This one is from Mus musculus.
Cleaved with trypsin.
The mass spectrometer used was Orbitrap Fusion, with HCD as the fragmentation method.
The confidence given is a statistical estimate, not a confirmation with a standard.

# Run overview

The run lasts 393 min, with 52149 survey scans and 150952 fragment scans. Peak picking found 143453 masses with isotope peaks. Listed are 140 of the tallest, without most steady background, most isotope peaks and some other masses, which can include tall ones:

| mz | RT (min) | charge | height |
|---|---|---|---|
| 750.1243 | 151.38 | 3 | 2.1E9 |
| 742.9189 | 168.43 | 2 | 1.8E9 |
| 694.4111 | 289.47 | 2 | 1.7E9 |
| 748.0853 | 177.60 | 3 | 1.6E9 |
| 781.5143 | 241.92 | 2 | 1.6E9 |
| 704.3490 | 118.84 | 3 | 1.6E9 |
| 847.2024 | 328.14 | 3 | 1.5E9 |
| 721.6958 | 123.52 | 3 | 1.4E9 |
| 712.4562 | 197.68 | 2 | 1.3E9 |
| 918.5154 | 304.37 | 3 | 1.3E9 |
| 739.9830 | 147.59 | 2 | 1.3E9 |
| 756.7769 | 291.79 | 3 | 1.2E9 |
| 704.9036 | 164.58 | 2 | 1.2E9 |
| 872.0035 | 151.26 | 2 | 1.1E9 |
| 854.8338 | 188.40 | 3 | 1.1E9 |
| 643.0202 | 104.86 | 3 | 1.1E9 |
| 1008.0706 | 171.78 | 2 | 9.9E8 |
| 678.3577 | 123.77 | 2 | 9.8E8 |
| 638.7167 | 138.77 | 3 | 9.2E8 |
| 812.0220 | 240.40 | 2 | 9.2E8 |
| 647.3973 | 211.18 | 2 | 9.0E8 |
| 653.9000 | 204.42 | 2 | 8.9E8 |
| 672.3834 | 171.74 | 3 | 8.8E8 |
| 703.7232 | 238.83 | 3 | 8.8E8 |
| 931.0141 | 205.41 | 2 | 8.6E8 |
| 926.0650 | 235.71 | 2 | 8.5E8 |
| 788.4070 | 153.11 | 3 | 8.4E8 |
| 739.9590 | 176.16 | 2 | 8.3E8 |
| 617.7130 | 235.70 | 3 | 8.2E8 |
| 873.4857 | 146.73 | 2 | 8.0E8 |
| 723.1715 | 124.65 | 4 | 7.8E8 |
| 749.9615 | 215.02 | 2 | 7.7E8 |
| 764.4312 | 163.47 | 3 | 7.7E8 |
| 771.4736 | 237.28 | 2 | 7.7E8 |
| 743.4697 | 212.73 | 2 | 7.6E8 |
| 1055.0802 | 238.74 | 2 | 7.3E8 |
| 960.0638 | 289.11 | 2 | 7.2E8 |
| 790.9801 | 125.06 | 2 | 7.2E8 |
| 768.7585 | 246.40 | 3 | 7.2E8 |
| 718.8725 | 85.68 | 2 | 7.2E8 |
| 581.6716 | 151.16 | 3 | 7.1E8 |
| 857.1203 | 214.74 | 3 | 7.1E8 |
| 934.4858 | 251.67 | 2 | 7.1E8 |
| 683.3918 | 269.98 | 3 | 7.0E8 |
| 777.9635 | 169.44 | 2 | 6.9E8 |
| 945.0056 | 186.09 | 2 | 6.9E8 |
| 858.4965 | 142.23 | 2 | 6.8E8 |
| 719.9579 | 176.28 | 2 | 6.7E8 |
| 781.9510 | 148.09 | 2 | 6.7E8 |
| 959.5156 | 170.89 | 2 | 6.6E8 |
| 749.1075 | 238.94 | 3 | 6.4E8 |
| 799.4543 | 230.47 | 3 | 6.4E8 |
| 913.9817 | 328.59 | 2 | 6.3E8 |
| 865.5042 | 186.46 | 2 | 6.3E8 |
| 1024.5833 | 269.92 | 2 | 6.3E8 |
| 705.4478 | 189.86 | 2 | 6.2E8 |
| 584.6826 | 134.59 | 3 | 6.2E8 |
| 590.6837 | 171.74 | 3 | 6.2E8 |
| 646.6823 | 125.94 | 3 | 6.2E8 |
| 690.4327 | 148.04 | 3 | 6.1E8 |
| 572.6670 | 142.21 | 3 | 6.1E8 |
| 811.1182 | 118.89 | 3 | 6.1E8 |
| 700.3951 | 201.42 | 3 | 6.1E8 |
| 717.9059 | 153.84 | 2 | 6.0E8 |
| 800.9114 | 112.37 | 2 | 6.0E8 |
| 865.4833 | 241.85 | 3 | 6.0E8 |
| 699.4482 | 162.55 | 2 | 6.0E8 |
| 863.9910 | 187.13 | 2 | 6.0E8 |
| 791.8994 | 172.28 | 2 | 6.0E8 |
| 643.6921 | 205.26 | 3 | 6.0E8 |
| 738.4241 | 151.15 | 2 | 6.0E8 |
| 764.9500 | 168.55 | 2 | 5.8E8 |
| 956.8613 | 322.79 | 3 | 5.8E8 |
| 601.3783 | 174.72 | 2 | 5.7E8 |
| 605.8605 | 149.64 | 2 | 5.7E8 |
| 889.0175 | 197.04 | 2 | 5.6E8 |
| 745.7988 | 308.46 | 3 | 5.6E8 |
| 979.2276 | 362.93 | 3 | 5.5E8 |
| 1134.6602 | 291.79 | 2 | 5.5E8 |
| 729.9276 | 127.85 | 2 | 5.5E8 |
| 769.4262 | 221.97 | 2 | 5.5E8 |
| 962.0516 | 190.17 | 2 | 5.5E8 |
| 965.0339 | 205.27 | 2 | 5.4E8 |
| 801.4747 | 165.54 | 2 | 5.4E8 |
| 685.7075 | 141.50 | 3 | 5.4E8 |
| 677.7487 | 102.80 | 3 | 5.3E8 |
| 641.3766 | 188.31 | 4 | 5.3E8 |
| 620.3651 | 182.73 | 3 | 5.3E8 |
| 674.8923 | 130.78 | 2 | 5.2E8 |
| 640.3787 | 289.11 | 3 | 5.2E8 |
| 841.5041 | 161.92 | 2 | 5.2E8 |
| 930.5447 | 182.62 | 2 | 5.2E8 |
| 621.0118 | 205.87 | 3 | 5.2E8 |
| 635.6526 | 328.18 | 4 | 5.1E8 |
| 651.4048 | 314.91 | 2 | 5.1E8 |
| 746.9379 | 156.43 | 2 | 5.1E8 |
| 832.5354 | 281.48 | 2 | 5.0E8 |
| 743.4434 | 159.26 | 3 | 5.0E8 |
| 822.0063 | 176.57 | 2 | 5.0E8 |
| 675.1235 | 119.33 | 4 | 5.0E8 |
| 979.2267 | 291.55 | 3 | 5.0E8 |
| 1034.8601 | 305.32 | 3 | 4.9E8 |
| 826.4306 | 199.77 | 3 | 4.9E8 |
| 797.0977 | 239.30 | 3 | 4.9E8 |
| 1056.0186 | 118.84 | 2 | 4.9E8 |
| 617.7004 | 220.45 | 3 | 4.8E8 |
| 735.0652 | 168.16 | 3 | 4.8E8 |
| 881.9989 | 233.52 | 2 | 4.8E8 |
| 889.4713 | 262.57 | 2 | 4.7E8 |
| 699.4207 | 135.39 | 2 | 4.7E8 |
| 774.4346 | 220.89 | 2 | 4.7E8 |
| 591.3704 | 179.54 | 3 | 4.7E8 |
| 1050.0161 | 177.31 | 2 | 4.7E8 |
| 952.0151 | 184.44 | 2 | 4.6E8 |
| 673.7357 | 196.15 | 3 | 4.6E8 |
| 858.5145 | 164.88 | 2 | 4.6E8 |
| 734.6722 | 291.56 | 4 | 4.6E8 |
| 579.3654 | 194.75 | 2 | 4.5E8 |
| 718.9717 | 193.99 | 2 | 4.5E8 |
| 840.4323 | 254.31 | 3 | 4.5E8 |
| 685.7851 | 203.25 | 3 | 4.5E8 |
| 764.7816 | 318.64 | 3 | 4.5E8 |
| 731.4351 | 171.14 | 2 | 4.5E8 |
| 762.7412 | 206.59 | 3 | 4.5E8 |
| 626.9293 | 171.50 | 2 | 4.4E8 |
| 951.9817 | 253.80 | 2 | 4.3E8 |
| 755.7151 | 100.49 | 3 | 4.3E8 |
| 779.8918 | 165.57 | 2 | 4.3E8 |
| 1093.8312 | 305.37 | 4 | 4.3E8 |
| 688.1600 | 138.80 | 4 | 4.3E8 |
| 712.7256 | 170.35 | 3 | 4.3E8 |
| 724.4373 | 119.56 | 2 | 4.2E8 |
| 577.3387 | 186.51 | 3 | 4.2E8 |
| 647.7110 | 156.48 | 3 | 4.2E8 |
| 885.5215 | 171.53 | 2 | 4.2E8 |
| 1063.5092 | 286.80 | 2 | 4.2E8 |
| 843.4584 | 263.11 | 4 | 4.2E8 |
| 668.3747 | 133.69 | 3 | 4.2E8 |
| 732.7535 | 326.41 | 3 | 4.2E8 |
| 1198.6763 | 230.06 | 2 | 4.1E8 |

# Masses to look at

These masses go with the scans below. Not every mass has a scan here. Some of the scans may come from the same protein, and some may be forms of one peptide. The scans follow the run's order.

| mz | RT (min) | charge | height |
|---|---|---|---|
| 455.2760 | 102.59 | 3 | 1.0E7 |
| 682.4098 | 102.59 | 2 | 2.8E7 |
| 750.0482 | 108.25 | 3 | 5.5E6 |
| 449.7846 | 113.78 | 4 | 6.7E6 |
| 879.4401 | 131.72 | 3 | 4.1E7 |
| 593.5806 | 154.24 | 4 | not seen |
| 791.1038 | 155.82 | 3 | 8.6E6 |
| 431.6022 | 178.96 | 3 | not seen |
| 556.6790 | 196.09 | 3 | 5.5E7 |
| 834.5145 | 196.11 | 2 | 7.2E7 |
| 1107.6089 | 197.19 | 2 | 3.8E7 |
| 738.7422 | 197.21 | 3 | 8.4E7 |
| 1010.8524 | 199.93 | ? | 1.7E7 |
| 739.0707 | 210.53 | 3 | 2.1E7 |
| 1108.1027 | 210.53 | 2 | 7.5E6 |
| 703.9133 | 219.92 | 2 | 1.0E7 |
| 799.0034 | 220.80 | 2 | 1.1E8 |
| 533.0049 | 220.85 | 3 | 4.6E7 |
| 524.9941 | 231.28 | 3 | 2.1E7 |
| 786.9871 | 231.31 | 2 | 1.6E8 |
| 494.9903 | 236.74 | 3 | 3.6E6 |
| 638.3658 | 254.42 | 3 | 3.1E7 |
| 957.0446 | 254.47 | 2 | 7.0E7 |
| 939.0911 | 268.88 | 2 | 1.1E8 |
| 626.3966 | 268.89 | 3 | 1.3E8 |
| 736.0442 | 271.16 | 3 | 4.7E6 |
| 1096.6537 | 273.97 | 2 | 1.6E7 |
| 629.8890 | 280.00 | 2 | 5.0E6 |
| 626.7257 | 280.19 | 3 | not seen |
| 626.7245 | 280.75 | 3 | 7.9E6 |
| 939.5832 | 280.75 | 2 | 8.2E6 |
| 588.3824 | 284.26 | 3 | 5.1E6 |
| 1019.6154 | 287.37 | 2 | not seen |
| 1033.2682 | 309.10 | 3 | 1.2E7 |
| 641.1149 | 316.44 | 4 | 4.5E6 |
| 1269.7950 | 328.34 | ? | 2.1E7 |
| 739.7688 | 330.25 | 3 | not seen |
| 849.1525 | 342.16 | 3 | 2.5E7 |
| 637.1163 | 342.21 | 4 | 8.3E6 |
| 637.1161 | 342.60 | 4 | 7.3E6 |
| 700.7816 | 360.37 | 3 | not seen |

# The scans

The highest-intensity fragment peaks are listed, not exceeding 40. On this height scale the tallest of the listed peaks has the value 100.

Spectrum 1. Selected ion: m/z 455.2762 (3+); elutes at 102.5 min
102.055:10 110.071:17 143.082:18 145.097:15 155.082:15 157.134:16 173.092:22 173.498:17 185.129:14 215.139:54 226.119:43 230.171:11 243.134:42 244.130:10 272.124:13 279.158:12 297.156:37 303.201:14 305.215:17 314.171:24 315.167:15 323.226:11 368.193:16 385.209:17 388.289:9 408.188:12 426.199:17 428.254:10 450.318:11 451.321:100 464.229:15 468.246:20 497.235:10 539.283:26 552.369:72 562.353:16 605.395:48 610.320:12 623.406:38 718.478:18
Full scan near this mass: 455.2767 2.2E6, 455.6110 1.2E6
Call: LEAAATALATK[TMTpro]
ID confidence: 99%
Fragment ions: 102.06: immonium E, 143.08: int. AA, 145.10: int. AT-CO, 155.08: int. AT-H2O, 157.13: int. AL-CO, 173.09: int. AT, 185.13: int. AL, 215.14: a2, 226.12: int. AAT-H2O, 243.13: b2, 244.13: int. AAT, 272.12: int. EAA, 303.20: y3-H2O 2+, 305.22: intact tag, 314.17: b3, 315.17: int. AAAT, 385.21: b4, 451.32: y1, 539.28: b6-H2O, 552.37: y2, 605.40: y3-H2O, 610.32: b7-H2O, 623.41: y3, 718.48: y4-H2O

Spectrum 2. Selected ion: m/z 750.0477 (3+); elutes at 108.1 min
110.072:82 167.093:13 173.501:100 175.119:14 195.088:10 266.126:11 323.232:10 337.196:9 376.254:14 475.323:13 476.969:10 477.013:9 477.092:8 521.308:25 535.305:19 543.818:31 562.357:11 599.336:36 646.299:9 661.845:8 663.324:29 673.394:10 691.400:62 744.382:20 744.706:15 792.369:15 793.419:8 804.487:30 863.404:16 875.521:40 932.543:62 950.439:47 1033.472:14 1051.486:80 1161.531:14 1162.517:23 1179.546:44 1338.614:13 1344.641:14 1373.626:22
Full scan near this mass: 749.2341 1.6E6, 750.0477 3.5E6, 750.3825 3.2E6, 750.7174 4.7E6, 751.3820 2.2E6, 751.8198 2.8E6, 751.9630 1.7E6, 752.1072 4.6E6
Call: [TMTpro]-AVSELAGHQTSAESWGTGR
ID confidence: 99%
Fragment ions: 110.07: immonium H, 167.09: int. GH-CO, 175.12: y1, 195.09: int. GH, 266.13: int. HQ, 376.25: b1, 475.32: b2, 535.31: b8 2+, 562.36: b3, 599.34: b9 2+, 646.30: y6-NH3, 663.32: y6, 673.39: b4-H2O, 691.40: b4, 744.38: parent-NH3 3+, 792.37: y7, 793.42: b13 2+, 804.49: b5, 863.40: y8, 875.52: b6, 932.54: b7, 950.44: y9, 1033.47: y10-H2O, 1051.49: y10, 1161.53: y11-H2O, 1162.52: y11-NH3, 1179.55: y11, 1373.63: y13

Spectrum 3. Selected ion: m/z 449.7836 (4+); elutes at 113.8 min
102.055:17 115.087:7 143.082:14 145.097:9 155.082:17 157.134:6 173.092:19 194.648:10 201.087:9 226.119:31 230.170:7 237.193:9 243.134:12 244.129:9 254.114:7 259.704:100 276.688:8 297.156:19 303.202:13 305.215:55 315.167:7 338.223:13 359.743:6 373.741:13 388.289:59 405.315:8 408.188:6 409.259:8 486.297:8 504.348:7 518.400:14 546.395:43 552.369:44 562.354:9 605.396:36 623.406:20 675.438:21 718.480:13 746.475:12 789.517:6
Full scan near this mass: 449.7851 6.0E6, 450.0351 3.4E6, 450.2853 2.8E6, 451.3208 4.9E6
Compared with scan 1, this peptide measures about 432.30 Da heavier. Recurring here: scan 1's y2 and y3. Shifted by that mass: scan 1's b2 to 675.44 (b3 here), b3 to 746.48 (b4 here).
Call: K[TMTpro]LEAAATALATK[TMTpro]
ID confidence: 80%
Fragment ions: 102.06: immonium E, 226.12: int. AAT-H2O, 244.13: int. AAT, 276.69: y2 2+, 303.20: y3-H2O 2+, 305.22: intact tag, 315.17: int. AAAT, 338.22: b3 2+, 359.74: y4-H2O 2+, 373.74: b4 2+, 405.32: a1, 409.26: b5 2+, 486.30: b7-H2O 2+, 518.40: a2, 546.40: b2, 552.37: y2, 605.40: y3-H2O, 623.41: y3, 675.44: b3, 718.48: y4-H2O, 746.48: b4, 789.52: y5-H2O

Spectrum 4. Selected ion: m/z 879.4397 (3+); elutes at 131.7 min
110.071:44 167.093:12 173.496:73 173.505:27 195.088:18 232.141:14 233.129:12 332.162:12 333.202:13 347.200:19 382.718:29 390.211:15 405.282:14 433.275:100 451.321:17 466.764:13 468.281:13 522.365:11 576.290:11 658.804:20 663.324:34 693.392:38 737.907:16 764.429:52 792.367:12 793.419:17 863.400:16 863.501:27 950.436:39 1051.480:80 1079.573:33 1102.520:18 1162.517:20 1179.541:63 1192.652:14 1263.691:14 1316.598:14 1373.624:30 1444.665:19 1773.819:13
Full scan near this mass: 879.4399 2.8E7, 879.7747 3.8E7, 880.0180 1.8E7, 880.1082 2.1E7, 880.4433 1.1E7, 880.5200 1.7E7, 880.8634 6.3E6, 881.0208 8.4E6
Against scan 2, the neutral mass is about 388.18 Da heavier. The peaks in common include scan 2's y6, y7, y8, y9, y10, y11 and y13. Moved by the same mass: that scan's b1 to 764.43 (b4 here), b2 to 863.50 (b5 here), b4 to 1079.57 (b7 here), b5 to 1192.65 (b8 here), b6 to 1263.69 (b9 here).
Call: [TMTpro]-QPYAVSELAGHQTSAESWGTGR
ID confidence: 99%
Fragment ions: 110.07: immonium H, 167.09: int. GH-CO, 195.09: int. GH, 232.14: y2, 332.16: y6 2+, 390.21: y4, 405.28: a1, 433.28: b1, 576.29: y5, 658.80: y12 2+, 663.32: y6, 693.39: b3, 764.43: b4, 792.37: y7, 793.42: b12 2+, 863.40: y8, 863.50: b5, 950.44: y9, 1051.48: y10, 1079.57: b7, 1102.52: y21 2+, 1162.52: y11-NH3, 1179.54: y11, 1192.65: b8, 1263.69: b9, 1316.60: y12, 1373.62: y13, 1444.67: y14, 1773.82: y17

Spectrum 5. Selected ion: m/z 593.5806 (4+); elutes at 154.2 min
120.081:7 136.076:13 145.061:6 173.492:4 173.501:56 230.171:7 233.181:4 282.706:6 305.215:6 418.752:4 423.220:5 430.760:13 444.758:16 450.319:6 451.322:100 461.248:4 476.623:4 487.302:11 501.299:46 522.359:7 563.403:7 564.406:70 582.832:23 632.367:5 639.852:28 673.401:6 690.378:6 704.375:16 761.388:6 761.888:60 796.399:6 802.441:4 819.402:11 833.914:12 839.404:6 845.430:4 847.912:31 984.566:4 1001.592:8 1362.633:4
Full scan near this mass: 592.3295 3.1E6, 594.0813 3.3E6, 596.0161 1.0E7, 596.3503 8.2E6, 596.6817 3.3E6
Call: [TMTpro]-RGPC[Carbamidomethyl]IIYNEDN[Deamidated]GIIK[TMTpro]
ID confidence: 90%
Fragment ions: 136.08: immonium Y, 282.71: y2 2+, 305.22: intact tag, 444.76: b5 2+, 451.32: y1, 501.30: b6 2+, 564.41: y2, 582.83: b7 2+, 639.85: b8 2+, 704.38: b9 2+, 761.89: b10 2+, 819.40: b11 2+, 839.40: b12-NH3 2+, 847.91: b12 2+, 984.57: b6-NH3, 1001.59: b6

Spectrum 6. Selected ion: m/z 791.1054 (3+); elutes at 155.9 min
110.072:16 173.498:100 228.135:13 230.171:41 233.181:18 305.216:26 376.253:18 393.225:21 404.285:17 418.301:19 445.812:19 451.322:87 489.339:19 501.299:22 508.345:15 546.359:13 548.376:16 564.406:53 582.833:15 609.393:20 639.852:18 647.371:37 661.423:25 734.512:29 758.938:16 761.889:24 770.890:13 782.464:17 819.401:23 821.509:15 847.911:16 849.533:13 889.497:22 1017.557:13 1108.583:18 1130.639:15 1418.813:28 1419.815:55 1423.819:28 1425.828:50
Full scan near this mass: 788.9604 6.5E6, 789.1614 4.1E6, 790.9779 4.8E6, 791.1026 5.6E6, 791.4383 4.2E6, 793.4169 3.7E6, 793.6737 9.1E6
The same neutral mass as scan 5, in a different charge state, but 2 min later. The peaks in common include scan 5's b6 2+, b7 2+, b8 2+, b10 2+, b11 2+, b12 2+, y1 and y2.
Call: [TMTpro]-RGPC[Carbamidomethyl]IIYNEDN[Deamidated]GIIK[TMTpro]
ID confidence: 99%
Fragment ions: 305.22: intact tag, 451.32: y1, 501.30: b6 2+, 564.41: y2, 582.83: b7 2+, 639.85: b8 2+, 734.51: y4, 761.89: b10 2+, 819.40: b11 2+, 847.91: b12 2+, 849.53: y5

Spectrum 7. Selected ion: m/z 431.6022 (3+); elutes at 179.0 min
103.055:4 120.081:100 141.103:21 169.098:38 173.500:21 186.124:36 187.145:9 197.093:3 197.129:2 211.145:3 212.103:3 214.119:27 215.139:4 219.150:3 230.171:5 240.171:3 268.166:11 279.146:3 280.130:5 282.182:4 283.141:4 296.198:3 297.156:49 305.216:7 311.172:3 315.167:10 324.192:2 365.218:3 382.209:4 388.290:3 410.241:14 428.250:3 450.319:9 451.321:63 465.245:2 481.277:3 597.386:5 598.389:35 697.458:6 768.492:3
Call: NVTLPAVFK[TMTpro]
ID confidence: 99%
Fragment ions: 120.08: immonium F, 141.10: int. PA-CO, 169.10: int. PA, 186.12: a2, 187.15: int. TL-CO, 197.09: b2-NH3, 197.13: int. TL-H2O, 211.15: int. LP, 214.12: b2, 215.14: int. TL, 268.17: int. PAV, 282.18: int. LPA, 297.16: b3-H2O, 305.22: intact tag, 315.17: b3, 410.24: b4-H2O, 428.25: b4, 451.32: y1, 598.39: y2, 697.46: y3, 768.49: y4

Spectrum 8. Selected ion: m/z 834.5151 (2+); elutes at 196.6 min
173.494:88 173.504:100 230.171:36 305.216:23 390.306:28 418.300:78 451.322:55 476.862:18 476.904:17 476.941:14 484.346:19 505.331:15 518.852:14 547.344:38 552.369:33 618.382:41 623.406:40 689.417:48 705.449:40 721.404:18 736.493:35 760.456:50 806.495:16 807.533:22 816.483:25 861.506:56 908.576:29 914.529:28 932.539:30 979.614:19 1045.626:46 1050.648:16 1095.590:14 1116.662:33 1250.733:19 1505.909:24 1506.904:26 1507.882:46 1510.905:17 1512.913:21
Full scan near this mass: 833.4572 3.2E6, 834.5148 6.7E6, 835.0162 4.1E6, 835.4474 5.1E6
Against scan 1, this peptide measures about 304.21 Da heavier. Recurring here: that scan's y1, y2 and y3. Shifted by that mass: that scan's b2 to 547.34, b3 to 618.38, b4 to 689.42.
Call: [TMTpro]-LEAAATALATK[TMTpro]
ID confidence: 99%
Fragment ions: 305.22: intact tag, 390.31: a1, 418.30: b1, 451.32: y1, 547.34: b2, 552.37: y2, 618.38: b3, 623.41: y3, 689.42: b4, 736.49: y4, 760.46: b5, 807.53: y5, 861.51: b6, 908.58: y6, 914.53: b7-H2O, 932.54: b7, 979.61: y7, 1045.63: b8, 1050.65: y8, 1116.66: b9, 1250.73: y10

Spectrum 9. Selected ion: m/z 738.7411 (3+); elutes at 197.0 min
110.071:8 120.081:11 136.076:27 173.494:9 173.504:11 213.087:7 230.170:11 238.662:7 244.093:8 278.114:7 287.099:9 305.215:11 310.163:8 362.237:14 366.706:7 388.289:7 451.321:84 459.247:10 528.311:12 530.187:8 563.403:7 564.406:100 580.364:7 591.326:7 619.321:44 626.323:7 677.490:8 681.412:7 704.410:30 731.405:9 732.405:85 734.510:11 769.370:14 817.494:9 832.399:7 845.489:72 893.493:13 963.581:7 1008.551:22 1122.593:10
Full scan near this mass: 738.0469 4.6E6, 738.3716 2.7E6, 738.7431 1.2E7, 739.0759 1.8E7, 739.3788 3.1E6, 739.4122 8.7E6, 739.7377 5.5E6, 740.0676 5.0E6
Against scan 6, the neutral mass is about 157.09 Da lighter. Shared peaks include that scan's y1, y2 and y4.
Call: [TMTpro]-GPC[Carbamidomethyl]IIYNEDNGIIK[TMTpro]
ID confidence: 99%
Fragment ions: 136.08: immonium Y, 244.09: int. NE, 278.11: int. YN, 287.10: int. DNG, 305.22: intact tag, 362.24: b1, 451.32: y1, 564.41: y2, 591.33: a3, 619.32: b3, 677.49: y3, 704.41: a4, 732.41: b4, 734.51: y4, 817.49: a5, 845.49: b5, 963.58: y6, 1008.55: b6, 1122.59: b7

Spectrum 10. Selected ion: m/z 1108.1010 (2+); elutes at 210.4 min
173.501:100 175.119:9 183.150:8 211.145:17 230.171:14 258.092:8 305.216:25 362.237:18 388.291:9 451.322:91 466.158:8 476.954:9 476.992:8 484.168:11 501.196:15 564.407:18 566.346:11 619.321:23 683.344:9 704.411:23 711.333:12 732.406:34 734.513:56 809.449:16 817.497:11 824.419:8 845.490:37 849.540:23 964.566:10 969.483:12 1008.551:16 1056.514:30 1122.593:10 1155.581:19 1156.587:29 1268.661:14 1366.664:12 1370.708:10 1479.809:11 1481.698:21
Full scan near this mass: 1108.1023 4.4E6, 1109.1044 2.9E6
Against scan 9, this peptide measures about 0.99 Da heavier. Shared peaks include scan 9's b3, b4, b5, b6, b7, y1, y2 and y4. Moved by the same mass: scan 9's y6 to 964.57.
Call: [TMTpro]-GPC[Carbamidomethyl]IIYNEDN[Deamidated]GIIK[TMTpro]
ID confidence: 99%
Fragment ions: 258.09: int. PC[Carbamidomethyl], 305.22: intact tag, 362.24: b1, 451.32: y1, 564.41: y2, 619.32: b3, 704.41: a4, 732.41: b4, 734.51: y4, 817.50: a5, 845.49: b5, 849.54: y5, 964.57: y6, 1008.55: b6, 1122.59: b7, 1366.66: b9, 1370.71: y9, 1481.70: b10

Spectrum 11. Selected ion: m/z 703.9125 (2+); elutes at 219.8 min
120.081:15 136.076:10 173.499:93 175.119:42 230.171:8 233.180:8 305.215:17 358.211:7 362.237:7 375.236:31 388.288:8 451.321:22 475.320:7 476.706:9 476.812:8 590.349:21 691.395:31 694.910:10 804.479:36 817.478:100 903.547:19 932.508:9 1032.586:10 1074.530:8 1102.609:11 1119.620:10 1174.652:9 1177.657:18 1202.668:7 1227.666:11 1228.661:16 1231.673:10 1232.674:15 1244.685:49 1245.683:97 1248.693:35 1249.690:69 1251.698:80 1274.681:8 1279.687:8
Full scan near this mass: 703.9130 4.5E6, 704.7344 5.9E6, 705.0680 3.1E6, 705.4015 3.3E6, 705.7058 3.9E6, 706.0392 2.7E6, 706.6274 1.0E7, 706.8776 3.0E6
Call: [TMTpro]-GLDTLVESIR
ID confidence: 99%
Fragment ions: 175.12: y1, 305.22: intact tag, 358.21: y3-NH3, 362.24: b1, 375.24: y3, 475.32: b2, 590.35: b3, 691.40: b4, 694.91: parent-H2O 2+, 804.48: b5, 817.48: y7, 903.55: b6, 932.51: y8, 1032.59: b7, 1119.62: b8

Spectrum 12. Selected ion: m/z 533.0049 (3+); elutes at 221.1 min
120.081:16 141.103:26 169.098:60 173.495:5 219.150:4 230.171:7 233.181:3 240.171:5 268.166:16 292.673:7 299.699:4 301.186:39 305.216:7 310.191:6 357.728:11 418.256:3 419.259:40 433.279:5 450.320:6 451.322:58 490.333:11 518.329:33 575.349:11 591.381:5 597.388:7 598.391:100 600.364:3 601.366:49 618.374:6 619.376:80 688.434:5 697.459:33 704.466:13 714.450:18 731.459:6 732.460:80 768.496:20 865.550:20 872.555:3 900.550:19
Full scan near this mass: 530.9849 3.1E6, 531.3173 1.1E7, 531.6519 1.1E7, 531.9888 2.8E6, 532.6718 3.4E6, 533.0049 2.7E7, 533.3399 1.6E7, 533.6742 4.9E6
Relative to scan 7, the neutral mass is about 304.21 Da heavier. Recurring here: scan 7's y1, y2, y3 and y4. Moved by the same mass: scan 7's b2 to 518.33, b3 to 619.38, b4 to 732.46.
Call: [TMTpro]-NVTLPAVFK[TMTpro]
ID confidence: 99%
Fragment ions: 120.08: immonium F, 141.10: int. PA-CO, 169.10: int. PA, 268.17: int. PAV, 299.70: y2 2+, 305.22: intact tag, 419.26: b1, 433.28: y5 2+, 451.32: y1, 490.33: a2, 518.33: b2, 591.38: a3, 598.39: y2, 601.37: b3-H2O, 619.38: b3, 697.46: y3, 704.47: a4, 714.45: b4-H2O, 732.46: b4, 768.50: y4, 865.55: y5, 872.56: a6, 900.55: b6

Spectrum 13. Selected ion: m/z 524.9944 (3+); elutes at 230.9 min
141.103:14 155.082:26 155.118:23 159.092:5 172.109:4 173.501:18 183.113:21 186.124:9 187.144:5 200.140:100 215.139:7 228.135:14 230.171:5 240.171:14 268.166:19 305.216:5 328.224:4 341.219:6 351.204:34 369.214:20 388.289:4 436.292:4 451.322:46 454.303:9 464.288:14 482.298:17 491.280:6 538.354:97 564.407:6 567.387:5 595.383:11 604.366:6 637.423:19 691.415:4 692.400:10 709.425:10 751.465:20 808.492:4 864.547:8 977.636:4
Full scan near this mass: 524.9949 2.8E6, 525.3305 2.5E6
Call: NIPGITLLNVSK[TMTpro]
ID confidence: 99%
Fragment ions: 155.08: int. PG, 187.14: int. IT-CO, 200.14: a2, 215.14: int. IT, 228.14: b2, 268.17: int. IPG, 305.22: intact tag, 328.22: int. ITL, 341.22: int. LLN, 369.21: int. PGIT, 451.32: y1, 482.30: int. PGITL, 538.35: y2, 595.38: int. PGITLL, 637.42: y3, 691.42: b7-H2O, 692.40: b7-NH3, 709.43: b7, 751.47: y4, 864.55: y5, 977.64: y6

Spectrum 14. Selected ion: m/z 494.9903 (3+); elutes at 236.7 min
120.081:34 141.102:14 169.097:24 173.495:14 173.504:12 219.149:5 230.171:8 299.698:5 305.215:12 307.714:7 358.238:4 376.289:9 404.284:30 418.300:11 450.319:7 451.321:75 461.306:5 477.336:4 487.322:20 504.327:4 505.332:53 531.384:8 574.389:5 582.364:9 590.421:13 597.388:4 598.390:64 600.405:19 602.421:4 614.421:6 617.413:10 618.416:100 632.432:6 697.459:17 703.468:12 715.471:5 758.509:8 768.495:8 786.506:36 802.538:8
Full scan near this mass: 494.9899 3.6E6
Against scan 12, the neutral mass is about 114.04 Da lighter. Recurring here: that scan's y1, y2, y2 2+, y3 and y4. Shifted by that mass: scan 12's b2 to 404.28 (b1 here), b3 to 505.33 (b2 here), b4 to 618.42 (b3 here), b6 to 786.51 (b5 here).
Call: [TMTpro]-VTLPAVFK[TMTpro]
ID confidence: 99%
Fragment ions: 120.08: immonium F, 141.10: int. PA-CO, 169.10: int. PA, 299.70: y2 2+, 305.22: intact tag, 376.29: a1, 404.28: b1, 451.32: y1, 477.34: a2, 487.32: b2-H2O, 505.33: b2, 590.42: a3, 598.39: y2, 600.41: b3-H2O, 618.42: b3, 697.46: y3, 715.47: b4, 758.51: a5, 768.50: y4, 786.51: b5

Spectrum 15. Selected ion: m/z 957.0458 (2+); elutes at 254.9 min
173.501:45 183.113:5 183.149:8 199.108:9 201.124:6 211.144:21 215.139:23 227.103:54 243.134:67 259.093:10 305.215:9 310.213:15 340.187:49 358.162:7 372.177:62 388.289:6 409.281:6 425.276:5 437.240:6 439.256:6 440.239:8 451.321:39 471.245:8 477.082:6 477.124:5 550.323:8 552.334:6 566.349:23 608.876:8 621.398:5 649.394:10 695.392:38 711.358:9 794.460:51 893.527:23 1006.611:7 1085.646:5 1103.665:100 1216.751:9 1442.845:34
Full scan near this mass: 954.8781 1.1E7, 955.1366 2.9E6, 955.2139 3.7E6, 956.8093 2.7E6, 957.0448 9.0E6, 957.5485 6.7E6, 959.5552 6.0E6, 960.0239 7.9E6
Call: IEEVPELPLVVEDK[TMTpro]
ID confidence: 99%
Fragment ions: 183.15: int. LP-CO, 199.11: int. PE-CO, 211.14: int. LP, 215.14: a2, 227.10: int. PE, 243.13: b2, 259.09: int. EE, 305.22: intact tag, 310.21: int. PLV, 340.19: int. PEL, 358.16: int. EEV, 372.18: b3, 409.28: int. PLVV, 437.24: int. PELP, 439.26: int. VPEL, 451.32: y1, 471.25: b4, 550.32: int. PELPL, 552.33: y7 2+, 566.35: y2, 608.88: y8 2+, 649.39: int. PELPLV, 695.39: y3, 794.46: y4, 893.53: y5, 1006.61: y6, 1085.65: y7-H2O, 1103.67: y7, 1216.75: y8, 1442.85: y10

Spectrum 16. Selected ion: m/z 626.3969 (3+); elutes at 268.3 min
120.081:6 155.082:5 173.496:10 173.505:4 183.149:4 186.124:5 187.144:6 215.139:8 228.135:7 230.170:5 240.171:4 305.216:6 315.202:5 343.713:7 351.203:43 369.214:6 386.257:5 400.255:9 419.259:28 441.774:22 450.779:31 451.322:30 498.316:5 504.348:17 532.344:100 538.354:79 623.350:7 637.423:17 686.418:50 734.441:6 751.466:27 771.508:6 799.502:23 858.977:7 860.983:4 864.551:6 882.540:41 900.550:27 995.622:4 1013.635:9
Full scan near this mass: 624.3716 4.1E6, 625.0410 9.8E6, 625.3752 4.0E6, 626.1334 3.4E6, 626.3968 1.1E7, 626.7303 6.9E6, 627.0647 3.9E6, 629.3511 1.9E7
Against scan 13, the neutral mass is about 304.21 Da heavier. The peaks in common include that scan's y1, y2, y3, y4 and y5. Shifted by that mass: scan 13's b2 to 532.34, b7 to 1013.64.
Call: [TMTpro]-NIPGITLLNVSK[TMTpro]
ID confidence: 99%
Fragment ions: 155.08: int. PG, 187.14: int. IT-CO, 215.14: int. IT, 228.14: int. LN, 305.22: intact tag, 369.21: int. PGIT, 419.26: b1, 451.32: y1, 504.35: a2, 532.34: b2, 538.35: y2, 637.42: y3, 686.42: b4, 734.44: y4-NH3, 751.47: y4, 771.51: a5, 799.50: b5, 864.55: y5, 882.54: b6-H2O, 900.55: b6, 995.62: b7-H2O, 1013.64: b7

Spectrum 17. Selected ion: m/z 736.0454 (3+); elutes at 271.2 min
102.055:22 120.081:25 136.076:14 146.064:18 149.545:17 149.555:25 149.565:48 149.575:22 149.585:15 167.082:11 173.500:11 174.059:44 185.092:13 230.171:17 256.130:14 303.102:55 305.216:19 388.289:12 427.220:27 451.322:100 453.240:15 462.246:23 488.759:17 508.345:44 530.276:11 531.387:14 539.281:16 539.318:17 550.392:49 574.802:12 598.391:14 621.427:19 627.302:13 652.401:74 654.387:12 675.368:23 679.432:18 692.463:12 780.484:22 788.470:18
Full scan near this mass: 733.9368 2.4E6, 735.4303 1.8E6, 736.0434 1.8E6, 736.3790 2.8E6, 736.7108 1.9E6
Call: [Acetyl]-MEAPAPSLTEEDLTEVK[TMTpro]
ID confidence: 90%
Fragment ions: 102.06: immonium E, 146.06: a1, 174.06: b1, 256.13: int. APS, 303.10: b2, 305.22: intact tag, 451.32: y1, 550.39: y2, 675.37: y9-H2O 2+, 679.43: y3, 780.48: y4

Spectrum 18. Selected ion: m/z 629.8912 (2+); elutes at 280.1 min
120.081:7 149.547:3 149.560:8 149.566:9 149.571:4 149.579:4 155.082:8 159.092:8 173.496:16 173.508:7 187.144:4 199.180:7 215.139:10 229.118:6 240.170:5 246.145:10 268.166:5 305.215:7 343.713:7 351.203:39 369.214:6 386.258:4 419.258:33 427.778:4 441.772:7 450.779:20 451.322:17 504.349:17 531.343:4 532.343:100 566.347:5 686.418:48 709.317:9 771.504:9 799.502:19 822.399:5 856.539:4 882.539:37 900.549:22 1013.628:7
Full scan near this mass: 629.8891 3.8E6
Against scan 16, this peptide measures about 618.40 Da lighter. Shared peaks include scan 16's b1, b2, b4, b5, b6 and b7. Moved by the same mass: scan 16's y5 to 246.15 (y2 here).
Call: [TMTpro]-NIPGITLLN
ID confidence: 99%
Fragment ions: 155.08: int. PG, 187.14: int. IT-CO, 215.14: int. IT, 229.12: y2-NH3, 246.15: y2, 268.17: int. IPG, 305.22: intact tag, 369.21: int. PGIT, 419.26: b1, 504.35: a2, 532.34: b2, 686.42: b4, 771.50: a5, 799.50: b5, 882.54: b6-H2O, 900.55: b6, 1013.63: b7

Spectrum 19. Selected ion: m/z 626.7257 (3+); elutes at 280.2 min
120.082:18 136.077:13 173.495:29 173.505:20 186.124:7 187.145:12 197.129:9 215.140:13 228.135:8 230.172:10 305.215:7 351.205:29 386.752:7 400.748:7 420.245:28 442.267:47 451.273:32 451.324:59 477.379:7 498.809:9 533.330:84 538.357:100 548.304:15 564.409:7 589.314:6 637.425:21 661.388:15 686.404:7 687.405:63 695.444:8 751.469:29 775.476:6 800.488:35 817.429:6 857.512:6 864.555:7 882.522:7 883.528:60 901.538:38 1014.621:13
Against scan 16, the neutral mass is about 0.99 Da heavier. Recurring here: that scan's y1, y2, y3, y4 and y5. Moved by the same mass: scan 16's b1 to 420.25, b2 to 533.33, b4 to 687.41, b5 to 800.49, b6 to 901.54.
Call: [TMTpro]-N[Deamidated]IPGITLLNVSK[TMTpro]
ID confidence: 99%
Fragment ions: 187.15: int. IT-CO, 197.13: int. IT-H2O, 215.14: int. IT, 228.14: int. LN, 305.22: intact tag, 420.25: b1, 442.27: int. TLLN, 451.32: y1, 533.33: b2, 538.36: y2, 637.43: y3, 687.41: b4, 751.47: y4, 800.49: b5, 864.56: y5, 883.53: b6-H2O, 901.54: b6, 1014.62: b7

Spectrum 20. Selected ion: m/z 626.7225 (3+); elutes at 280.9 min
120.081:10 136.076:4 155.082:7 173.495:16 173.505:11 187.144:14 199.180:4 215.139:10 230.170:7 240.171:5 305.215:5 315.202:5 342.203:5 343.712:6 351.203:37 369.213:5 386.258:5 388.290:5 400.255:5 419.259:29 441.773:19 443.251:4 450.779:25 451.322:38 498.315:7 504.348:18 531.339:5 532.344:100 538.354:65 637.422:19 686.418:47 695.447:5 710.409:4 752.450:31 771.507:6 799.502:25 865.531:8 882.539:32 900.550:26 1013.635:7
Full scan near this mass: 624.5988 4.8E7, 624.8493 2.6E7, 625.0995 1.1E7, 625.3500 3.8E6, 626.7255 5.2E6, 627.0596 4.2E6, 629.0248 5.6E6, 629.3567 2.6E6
Same precursor as scan 19. A modification may sit on another residue here, which would move the fragments between the two sites. The peaks in common include that scan's y1, y2 and y3.
Call: [TMTpro]-NIPGITLLN[Deamidated]VSK[TMTpro]
ID confidence: 99%
Fragment ions: 155.08: int. PG, 187.14: int. IT-CO, 215.14: int. IT, 305.22: intact tag, 342.20: int. LLN[Deamidated], 369.21: int. PGIT, 419.26: b1, 443.25: int. TLLN[Deamidated], 451.32: y1, 504.35: a2, 532.34: b2, 538.35: y2, 637.42: y3, 686.42: b4, 752.45: y4, 771.51: a5, 799.50: b5, 865.53: y5, 882.54: b6-H2O, 900.55: b6, 1013.64: b7

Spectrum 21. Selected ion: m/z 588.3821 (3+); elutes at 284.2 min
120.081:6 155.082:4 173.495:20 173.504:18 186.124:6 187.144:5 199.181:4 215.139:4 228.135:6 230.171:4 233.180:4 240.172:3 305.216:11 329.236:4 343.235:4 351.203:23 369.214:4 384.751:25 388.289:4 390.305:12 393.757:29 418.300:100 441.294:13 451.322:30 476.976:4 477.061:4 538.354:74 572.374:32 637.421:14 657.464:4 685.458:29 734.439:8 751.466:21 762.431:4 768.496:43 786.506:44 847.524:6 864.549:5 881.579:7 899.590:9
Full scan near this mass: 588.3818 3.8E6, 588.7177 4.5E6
Compared with scan 16, this peptide measures about 114.04 Da lighter. Shared peaks include scan 16's y1, y2, y3, y4 and y5. Moved by the same mass: scan 16's b2 to 418.30 (b1 here), b4 to 572.37 (b3 here), b5 to 685.46 (b4 here), b6 to 786.51 (b5 here), b7 to 899.59 (b6 here).
Call: [TMTpro]-IPGITLLNVSK[TMTpro]
ID confidence: 99%
Fragment ions: 155.08: int. PG, 187.14: int. IT-CO, 215.14: int. IT, 228.14: int. LN, 305.22: intact tag, 369.21: int. PGIT, 390.31: a1, 418.30: b1, 451.32: y1, 538.35: y2, 572.37: b3, 637.42: y3, 657.46: a4, 685.46: b4, 734.44: y4-NH3, 751.47: y4, 768.50: b5-H2O, 786.51: b5, 847.52: y5-NH3, 864.55: y5, 881.58: b6-H2O, 899.59: b6

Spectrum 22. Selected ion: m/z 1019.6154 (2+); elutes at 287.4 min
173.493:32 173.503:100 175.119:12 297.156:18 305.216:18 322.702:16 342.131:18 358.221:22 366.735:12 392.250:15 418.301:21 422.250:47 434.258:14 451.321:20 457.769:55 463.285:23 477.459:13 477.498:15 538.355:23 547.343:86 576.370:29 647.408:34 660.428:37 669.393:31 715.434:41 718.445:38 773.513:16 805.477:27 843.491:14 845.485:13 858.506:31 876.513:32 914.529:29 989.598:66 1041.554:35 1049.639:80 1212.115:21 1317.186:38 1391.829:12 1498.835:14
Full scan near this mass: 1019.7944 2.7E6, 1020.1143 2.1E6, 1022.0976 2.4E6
Call: [TMTpro]-SALAASALPALVMSK[TMTpro]
ID confidence: 99%
Fragment ions: 305.22: intact tag, 392.25: b1, 451.32: y1, 463.29: b2, 538.36: y2, 576.37: b3, 647.41: b4, 669.39: y3, 718.45: b5, 805.48: b6, 858.51: b7-H2O, 876.51: b7, 989.60: b8, 1049.64: y7, 1391.83: y11

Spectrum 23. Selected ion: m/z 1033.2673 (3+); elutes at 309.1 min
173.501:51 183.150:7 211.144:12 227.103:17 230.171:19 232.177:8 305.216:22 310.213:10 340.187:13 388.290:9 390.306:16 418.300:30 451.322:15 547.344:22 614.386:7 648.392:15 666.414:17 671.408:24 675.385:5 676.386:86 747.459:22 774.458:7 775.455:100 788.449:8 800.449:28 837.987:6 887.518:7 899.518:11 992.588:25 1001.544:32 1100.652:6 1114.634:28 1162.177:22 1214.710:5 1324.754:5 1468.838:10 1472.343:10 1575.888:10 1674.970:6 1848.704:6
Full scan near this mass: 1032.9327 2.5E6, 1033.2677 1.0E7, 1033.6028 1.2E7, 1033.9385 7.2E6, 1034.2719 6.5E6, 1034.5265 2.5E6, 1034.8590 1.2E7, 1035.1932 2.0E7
Call: [TMTpro]-IEEVPELPLVVEDK[TMTpro]VEGYK[TMTpro]
ID confidence: 99%
Fragment ions: 183.15: int. LP-CO, 211.14: int. LP, 227.10: int. PE, 305.22: intact tag, 310.21: int. PLV, 340.19: int. PEL, 390.31: a1, 418.30: b1, 451.32: y1, 547.34: b2, 614.39: y2, 648.39: a3, 666.41: y6 2+, 671.41: y3, 676.39: b3, 747.46: a4, 775.46: b4, 788.45: y8 2+, 800.45: y4, 837.99: y9 2+, 887.52: y10 2+, 899.52: y5, 992.59: y12 2+, 1001.54: b6, 1114.63: b7, 1162.18: y15 2+, 1575.89: y8, 1674.97: y9

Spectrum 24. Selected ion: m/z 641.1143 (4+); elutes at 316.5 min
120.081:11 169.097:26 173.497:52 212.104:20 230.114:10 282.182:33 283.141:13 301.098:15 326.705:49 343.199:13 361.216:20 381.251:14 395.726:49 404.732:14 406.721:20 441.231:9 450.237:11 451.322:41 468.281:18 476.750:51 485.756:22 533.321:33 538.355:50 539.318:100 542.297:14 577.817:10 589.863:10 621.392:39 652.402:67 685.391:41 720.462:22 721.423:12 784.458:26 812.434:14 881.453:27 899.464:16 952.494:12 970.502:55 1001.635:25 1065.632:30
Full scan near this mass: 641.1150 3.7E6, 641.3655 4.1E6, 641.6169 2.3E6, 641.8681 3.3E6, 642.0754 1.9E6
Call: [TMTpro]-YAIC[Carbamidomethyl]SALAASALPALVM[Oxidation]SK[TMTpro]
ID confidence: 99%
Fragment ions: 169.10: int. PA, 212.10: int. AAS-H2O, 230.11: int. AAS, 282.18: int. ALP, 343.20: y3 2+, 381.25: int. PALV, 451.32: y1, 468.28: b1, 533.32: y7 2+, 538.36: y2, 539.32: b2, 589.86: y8 2+, 621.39: y3-CH4SO, 652.40: b3, 685.39: y3, 720.46: y4-CH4SO, 784.46: y4, 812.43: b4, 881.45: b5-H2O, 899.46: b5, 952.49: b6-H2O, 970.50: b6, 1001.64: y7-CH4SO, 1065.63: y7

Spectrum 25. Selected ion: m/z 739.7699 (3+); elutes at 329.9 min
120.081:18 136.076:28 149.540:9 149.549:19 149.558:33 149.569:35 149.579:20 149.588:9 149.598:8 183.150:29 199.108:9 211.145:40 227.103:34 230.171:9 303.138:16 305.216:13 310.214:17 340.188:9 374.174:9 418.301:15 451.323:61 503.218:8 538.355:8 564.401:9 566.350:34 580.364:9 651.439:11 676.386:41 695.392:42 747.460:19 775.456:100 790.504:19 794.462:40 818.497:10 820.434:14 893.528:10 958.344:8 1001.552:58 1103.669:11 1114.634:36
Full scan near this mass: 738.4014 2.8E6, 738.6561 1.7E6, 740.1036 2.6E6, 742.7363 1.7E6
Compared with scan 15, this peptide measures about 304.21 Da heavier. The peaks in common include that scan's y1, y2, y3, y4, y5 and y7. Shifted by that mass: scan 15's b3 to 676.39, b4 to 775.46.
Call: [TMTpro]-IEEVPELPLVVEDK[TMTpro]
ID confidence: 99%
Fragment ions: 183.15: int. LP-CO, 199.11: int. PE-CO, 211.15: int. LP, 227.10: int. PE, 305.22: intact tag, 310.21: int. PLV, 340.19: int. PEL, 418.30: b1, 451.32: y1, 566.35: y2, 676.39: b3, 695.39: y3, 747.46: a4, 775.46: b4, 794.46: y4, 893.53: y5, 1001.55: b6, 1103.67: y7, 1114.63: b7

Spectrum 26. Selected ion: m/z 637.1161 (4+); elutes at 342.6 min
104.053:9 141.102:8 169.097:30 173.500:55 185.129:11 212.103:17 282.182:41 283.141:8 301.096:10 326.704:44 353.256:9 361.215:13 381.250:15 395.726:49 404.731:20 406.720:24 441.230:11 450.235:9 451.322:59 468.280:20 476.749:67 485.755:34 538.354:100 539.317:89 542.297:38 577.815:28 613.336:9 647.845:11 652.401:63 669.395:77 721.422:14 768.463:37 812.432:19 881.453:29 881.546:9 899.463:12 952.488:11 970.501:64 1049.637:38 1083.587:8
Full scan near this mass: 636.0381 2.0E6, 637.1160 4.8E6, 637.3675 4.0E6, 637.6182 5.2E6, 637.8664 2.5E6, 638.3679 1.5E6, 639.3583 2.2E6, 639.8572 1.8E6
Against scan 24, this peptide measures about 15.99 Da lighter. The peaks in common include scan 24's b1, b2, b3, b4, b5, b6, y1 and y2. Moved by the same mass: that scan's y3 to 669.40, y4 to 768.46, y7 to 1049.64.
Call: [TMTpro]-YAIC[Carbamidomethyl]SALAASALPALVMSK[TMTpro]
ID confidence: 99%
Fragment ions: 104.05: immonium M, 141.10: int. PA-CO, 169.10: int. PA, 185.13: int. AI, 282.18: int. ALP, 381.25: int. PALV, 451.32: y1, 468.28: b1, 538.35: y2, 539.32: b2, 652.40: b3, 669.40: y3, 768.46: y4, 812.43: b4, 881.45: b5-H2O, 881.55: y5, 899.46: b5, 952.49: b6-H2O, 970.50: b6, 1049.64: y7, 1083.59: b7

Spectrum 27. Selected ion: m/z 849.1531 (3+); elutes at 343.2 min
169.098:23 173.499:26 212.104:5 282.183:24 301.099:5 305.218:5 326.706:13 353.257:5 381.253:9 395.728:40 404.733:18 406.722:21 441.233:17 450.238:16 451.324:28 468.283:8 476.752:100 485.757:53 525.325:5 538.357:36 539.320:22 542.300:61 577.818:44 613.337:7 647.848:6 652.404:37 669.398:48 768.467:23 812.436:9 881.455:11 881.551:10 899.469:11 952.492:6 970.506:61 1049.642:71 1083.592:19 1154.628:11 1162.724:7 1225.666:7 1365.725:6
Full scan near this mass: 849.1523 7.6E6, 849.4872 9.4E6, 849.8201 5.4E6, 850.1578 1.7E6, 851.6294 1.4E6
Same neutral mass as scan 26, at another charge. Shared peaks include that scan's b6, b7, y1, y2, y3, y4, y5 and y7.
Call: [TMTpro]-YAIC[Carbamidomethyl]SALAASALPALVMSK[TMTpro]
ID confidence: 99%
Fragment ions: 169.10: int. PA, 282.18: int. ALP, 305.22: intact tag, 381.25: int. PALV, 451.32: y1, 468.28: b1, 525.33: y7 2+, 538.36: y2, 539.32: b2, 652.40: b3, 669.40: y3, 768.47: y4, 812.44: b4, 881.46: b5-H2O, 881.55: y5, 899.47: b5, 952.49: b6-H2O, 970.51: b6, 1049.64: y7, 1083.59: b7, 1154.63: b8, 1162.72: y8, 1225.67: b9, 1365.73: b11-H2O

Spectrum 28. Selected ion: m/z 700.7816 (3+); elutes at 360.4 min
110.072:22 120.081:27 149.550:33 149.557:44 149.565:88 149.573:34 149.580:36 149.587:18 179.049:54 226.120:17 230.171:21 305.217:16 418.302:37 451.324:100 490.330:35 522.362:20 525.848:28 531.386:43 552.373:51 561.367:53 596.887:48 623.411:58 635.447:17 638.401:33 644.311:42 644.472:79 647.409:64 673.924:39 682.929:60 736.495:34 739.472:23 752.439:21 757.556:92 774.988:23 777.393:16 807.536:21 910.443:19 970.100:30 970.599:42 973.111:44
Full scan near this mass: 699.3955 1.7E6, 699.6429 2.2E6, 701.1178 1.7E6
Against scan 8, the neutral mass is about 432.31 Da heavier. The peaks in common include that scan's y1, y2, y3, y4 and y5.
Call: [TMTpro]-K[TMTpro]LEAAATALATK[TMTpro]
ID confidence: 99%
Fragment ions: 305.22: intact tag, 451.32: y1, 490.33: b3 2+, 525.85: b4 2+, 552.37: y2, 561.37: b5 2+, 596.89: b6 2+, 623.41: y3, 638.40: b7-H2O 2+, 647.41: b7 2+, 673.92: b8-H2O 2+, 682.93: b8 2+, 736.50: y4, 739.47: b9 2+, 774.99: b10 2+, 807.54: y5

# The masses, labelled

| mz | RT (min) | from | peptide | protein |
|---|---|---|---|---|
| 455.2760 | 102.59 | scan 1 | LEAAATALATK[TMTpro] | Rpl4 |
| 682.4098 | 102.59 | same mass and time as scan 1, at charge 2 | LEAAATALATK[TMTpro] | Rpl4 |
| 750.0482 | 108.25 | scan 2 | [TMTpro]-AVSELAGHQTSAESWGTGR | Rpl4 |
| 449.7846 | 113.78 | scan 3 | K[TMTpro]LEAAATALATK[TMTpro] (uncertain) | Rpl4, if the peptide is right |
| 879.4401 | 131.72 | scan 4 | [TMTpro]-QPYAVSELAGHQTSAESWGTGR | Rpl4 |
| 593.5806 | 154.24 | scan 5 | [TMTpro]-RGPC[Carbamidomethyl]IIYNEDN[Deamidated]GIIK[TMTpro] | Rpl4 |
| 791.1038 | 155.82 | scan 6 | [TMTpro]-RGPC[Carbamidomethyl]IIYNEDN[Deamidated]GIIK[TMTpro] | Rpl4 |
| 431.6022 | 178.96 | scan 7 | NVTLPAVFK[TMTpro] | Rpl4 |
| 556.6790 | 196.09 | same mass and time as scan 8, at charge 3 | [TMTpro]-LEAAATALATK[TMTpro] | Rpl4 |
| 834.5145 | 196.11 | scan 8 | [TMTpro]-LEAAATALATK[TMTpro] | Rpl4 |
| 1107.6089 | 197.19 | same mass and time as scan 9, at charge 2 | [TMTpro]-GPC[Carbamidomethyl]IIYNEDNGIIK[TMTpro] | Rpl4 |
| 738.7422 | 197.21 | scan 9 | [TMTpro]-GPC[Carbamidomethyl]IIYNEDNGIIK[TMTpro] | Rpl4 |
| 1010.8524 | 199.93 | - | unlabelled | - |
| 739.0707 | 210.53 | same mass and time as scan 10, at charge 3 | [TMTpro]-GPC[Carbamidomethyl]IIYNEDN[Deamidated]GIIK[TMTpro] | Rpl4 |
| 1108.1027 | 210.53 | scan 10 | [TMTpro]-GPC[Carbamidomethyl]IIYNEDN[Deamidated]GIIK[TMTpro] | Rpl4 |
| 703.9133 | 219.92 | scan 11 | [TMTpro]-GLDTLVESIR | Bcl10 |
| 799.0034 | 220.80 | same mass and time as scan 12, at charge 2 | [TMTpro]-NVTLPAVFK[TMTpro] | Rpl4 |
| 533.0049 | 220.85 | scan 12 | [TMTpro]-NVTLPAVFK[TMTpro] | Rpl4 |
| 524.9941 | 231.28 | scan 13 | NIPGITLLNVSK[TMTpro] | Rpl4 |
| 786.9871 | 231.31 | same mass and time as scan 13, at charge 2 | NIPGITLLNVSK[TMTpro] | Rpl4 |
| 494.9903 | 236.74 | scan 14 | [TMTpro]-VTLPAVFK[TMTpro] | Rpl4 |
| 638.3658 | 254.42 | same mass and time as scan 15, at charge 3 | IEEVPELPLVVEDK[TMTpro] | Rpl4 |
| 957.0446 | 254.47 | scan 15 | IEEVPELPLVVEDK[TMTpro] | Rpl4 |
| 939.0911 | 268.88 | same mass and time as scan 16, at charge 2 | [TMTpro]-NIPGITLLNVSK[TMTpro] | Rpl4 |
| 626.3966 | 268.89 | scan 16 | [TMTpro]-NIPGITLLNVSK[TMTpro] | Rpl4 |
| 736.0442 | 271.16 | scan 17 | [Acetyl]-MEAPAPSLTEEDLTEVK[TMTpro] | Bcl10 |
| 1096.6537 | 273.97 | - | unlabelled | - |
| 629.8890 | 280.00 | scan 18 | [TMTpro]-NIPGITLLN | Rpl4 |
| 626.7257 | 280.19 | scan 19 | [TMTpro]-N[Deamidated]IPGITLLNVSK[TMTpro] | Rpl4 |
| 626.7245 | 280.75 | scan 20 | [TMTpro]-NIPGITLLN[Deamidated]VSK[TMTpro] | Rpl4 |
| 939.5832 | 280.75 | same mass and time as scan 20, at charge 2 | [TMTpro]-NIPGITLLN[Deamidated]VSK[TMTpro] | Rpl4 |
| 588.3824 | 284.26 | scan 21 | [TMTpro]-IPGITLLNVSK[TMTpro] | Rpl4 |
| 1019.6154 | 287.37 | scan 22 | [TMTpro]-SALAASALPALVMSK[TMTpro] | Rpl4 |
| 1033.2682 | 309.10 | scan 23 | [TMTpro]-IEEVPELPLVVEDK[TMTpro]VEGYK[TMTpro] | Rpl4 |
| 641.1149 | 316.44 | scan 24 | [TMTpro]-YAIC[Carbamidomethyl]SALAASALPALVM[Oxidation]SK[TMTpro] | Rpl4 |
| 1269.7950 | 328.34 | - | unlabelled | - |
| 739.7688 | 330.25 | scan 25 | [TMTpro]-IEEVPELPLVVEDK[TMTpro] | Rpl4 |
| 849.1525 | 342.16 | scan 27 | [TMTpro]-YAIC[Carbamidomethyl]SALAASALPALVMSK[TMTpro] | Rpl4 |
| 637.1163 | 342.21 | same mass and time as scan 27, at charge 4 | [TMTpro]-YAIC[Carbamidomethyl]SALAASALPALVMSK[TMTpro] | Rpl4 |
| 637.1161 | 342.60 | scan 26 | [TMTpro]-YAIC[Carbamidomethyl]SALAASALPALVMSK[TMTpro] | Rpl4 |
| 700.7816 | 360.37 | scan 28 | [TMTpro]-K[TMTpro]LEAAATALATK[TMTpro] | Rpl4 |

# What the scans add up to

- Scans 1, 2, 4, 5, 6, 7, 8, 9, 10, 12, 13, 14, 15, 16, 18, 19, 20, 21, 22, 23, 24, 25, 26, 27 and 28: 15 peptides of Large ribosomal subunit protein uL4 (Rpl4, Q9D8E6). These scans cover residues 21-29, 50-71, 122-140, 144-162, 205-219, 223-234 and 353-364 of its 419 residues. Scan 3 may belong here too.
- Scans 11 and 17: 2 peptides of B-cell lymphoma/leukemia 10 (Bcl10, Q9Z0H7). These scans cover residues 1-17 and 78-87 of its 233 residues.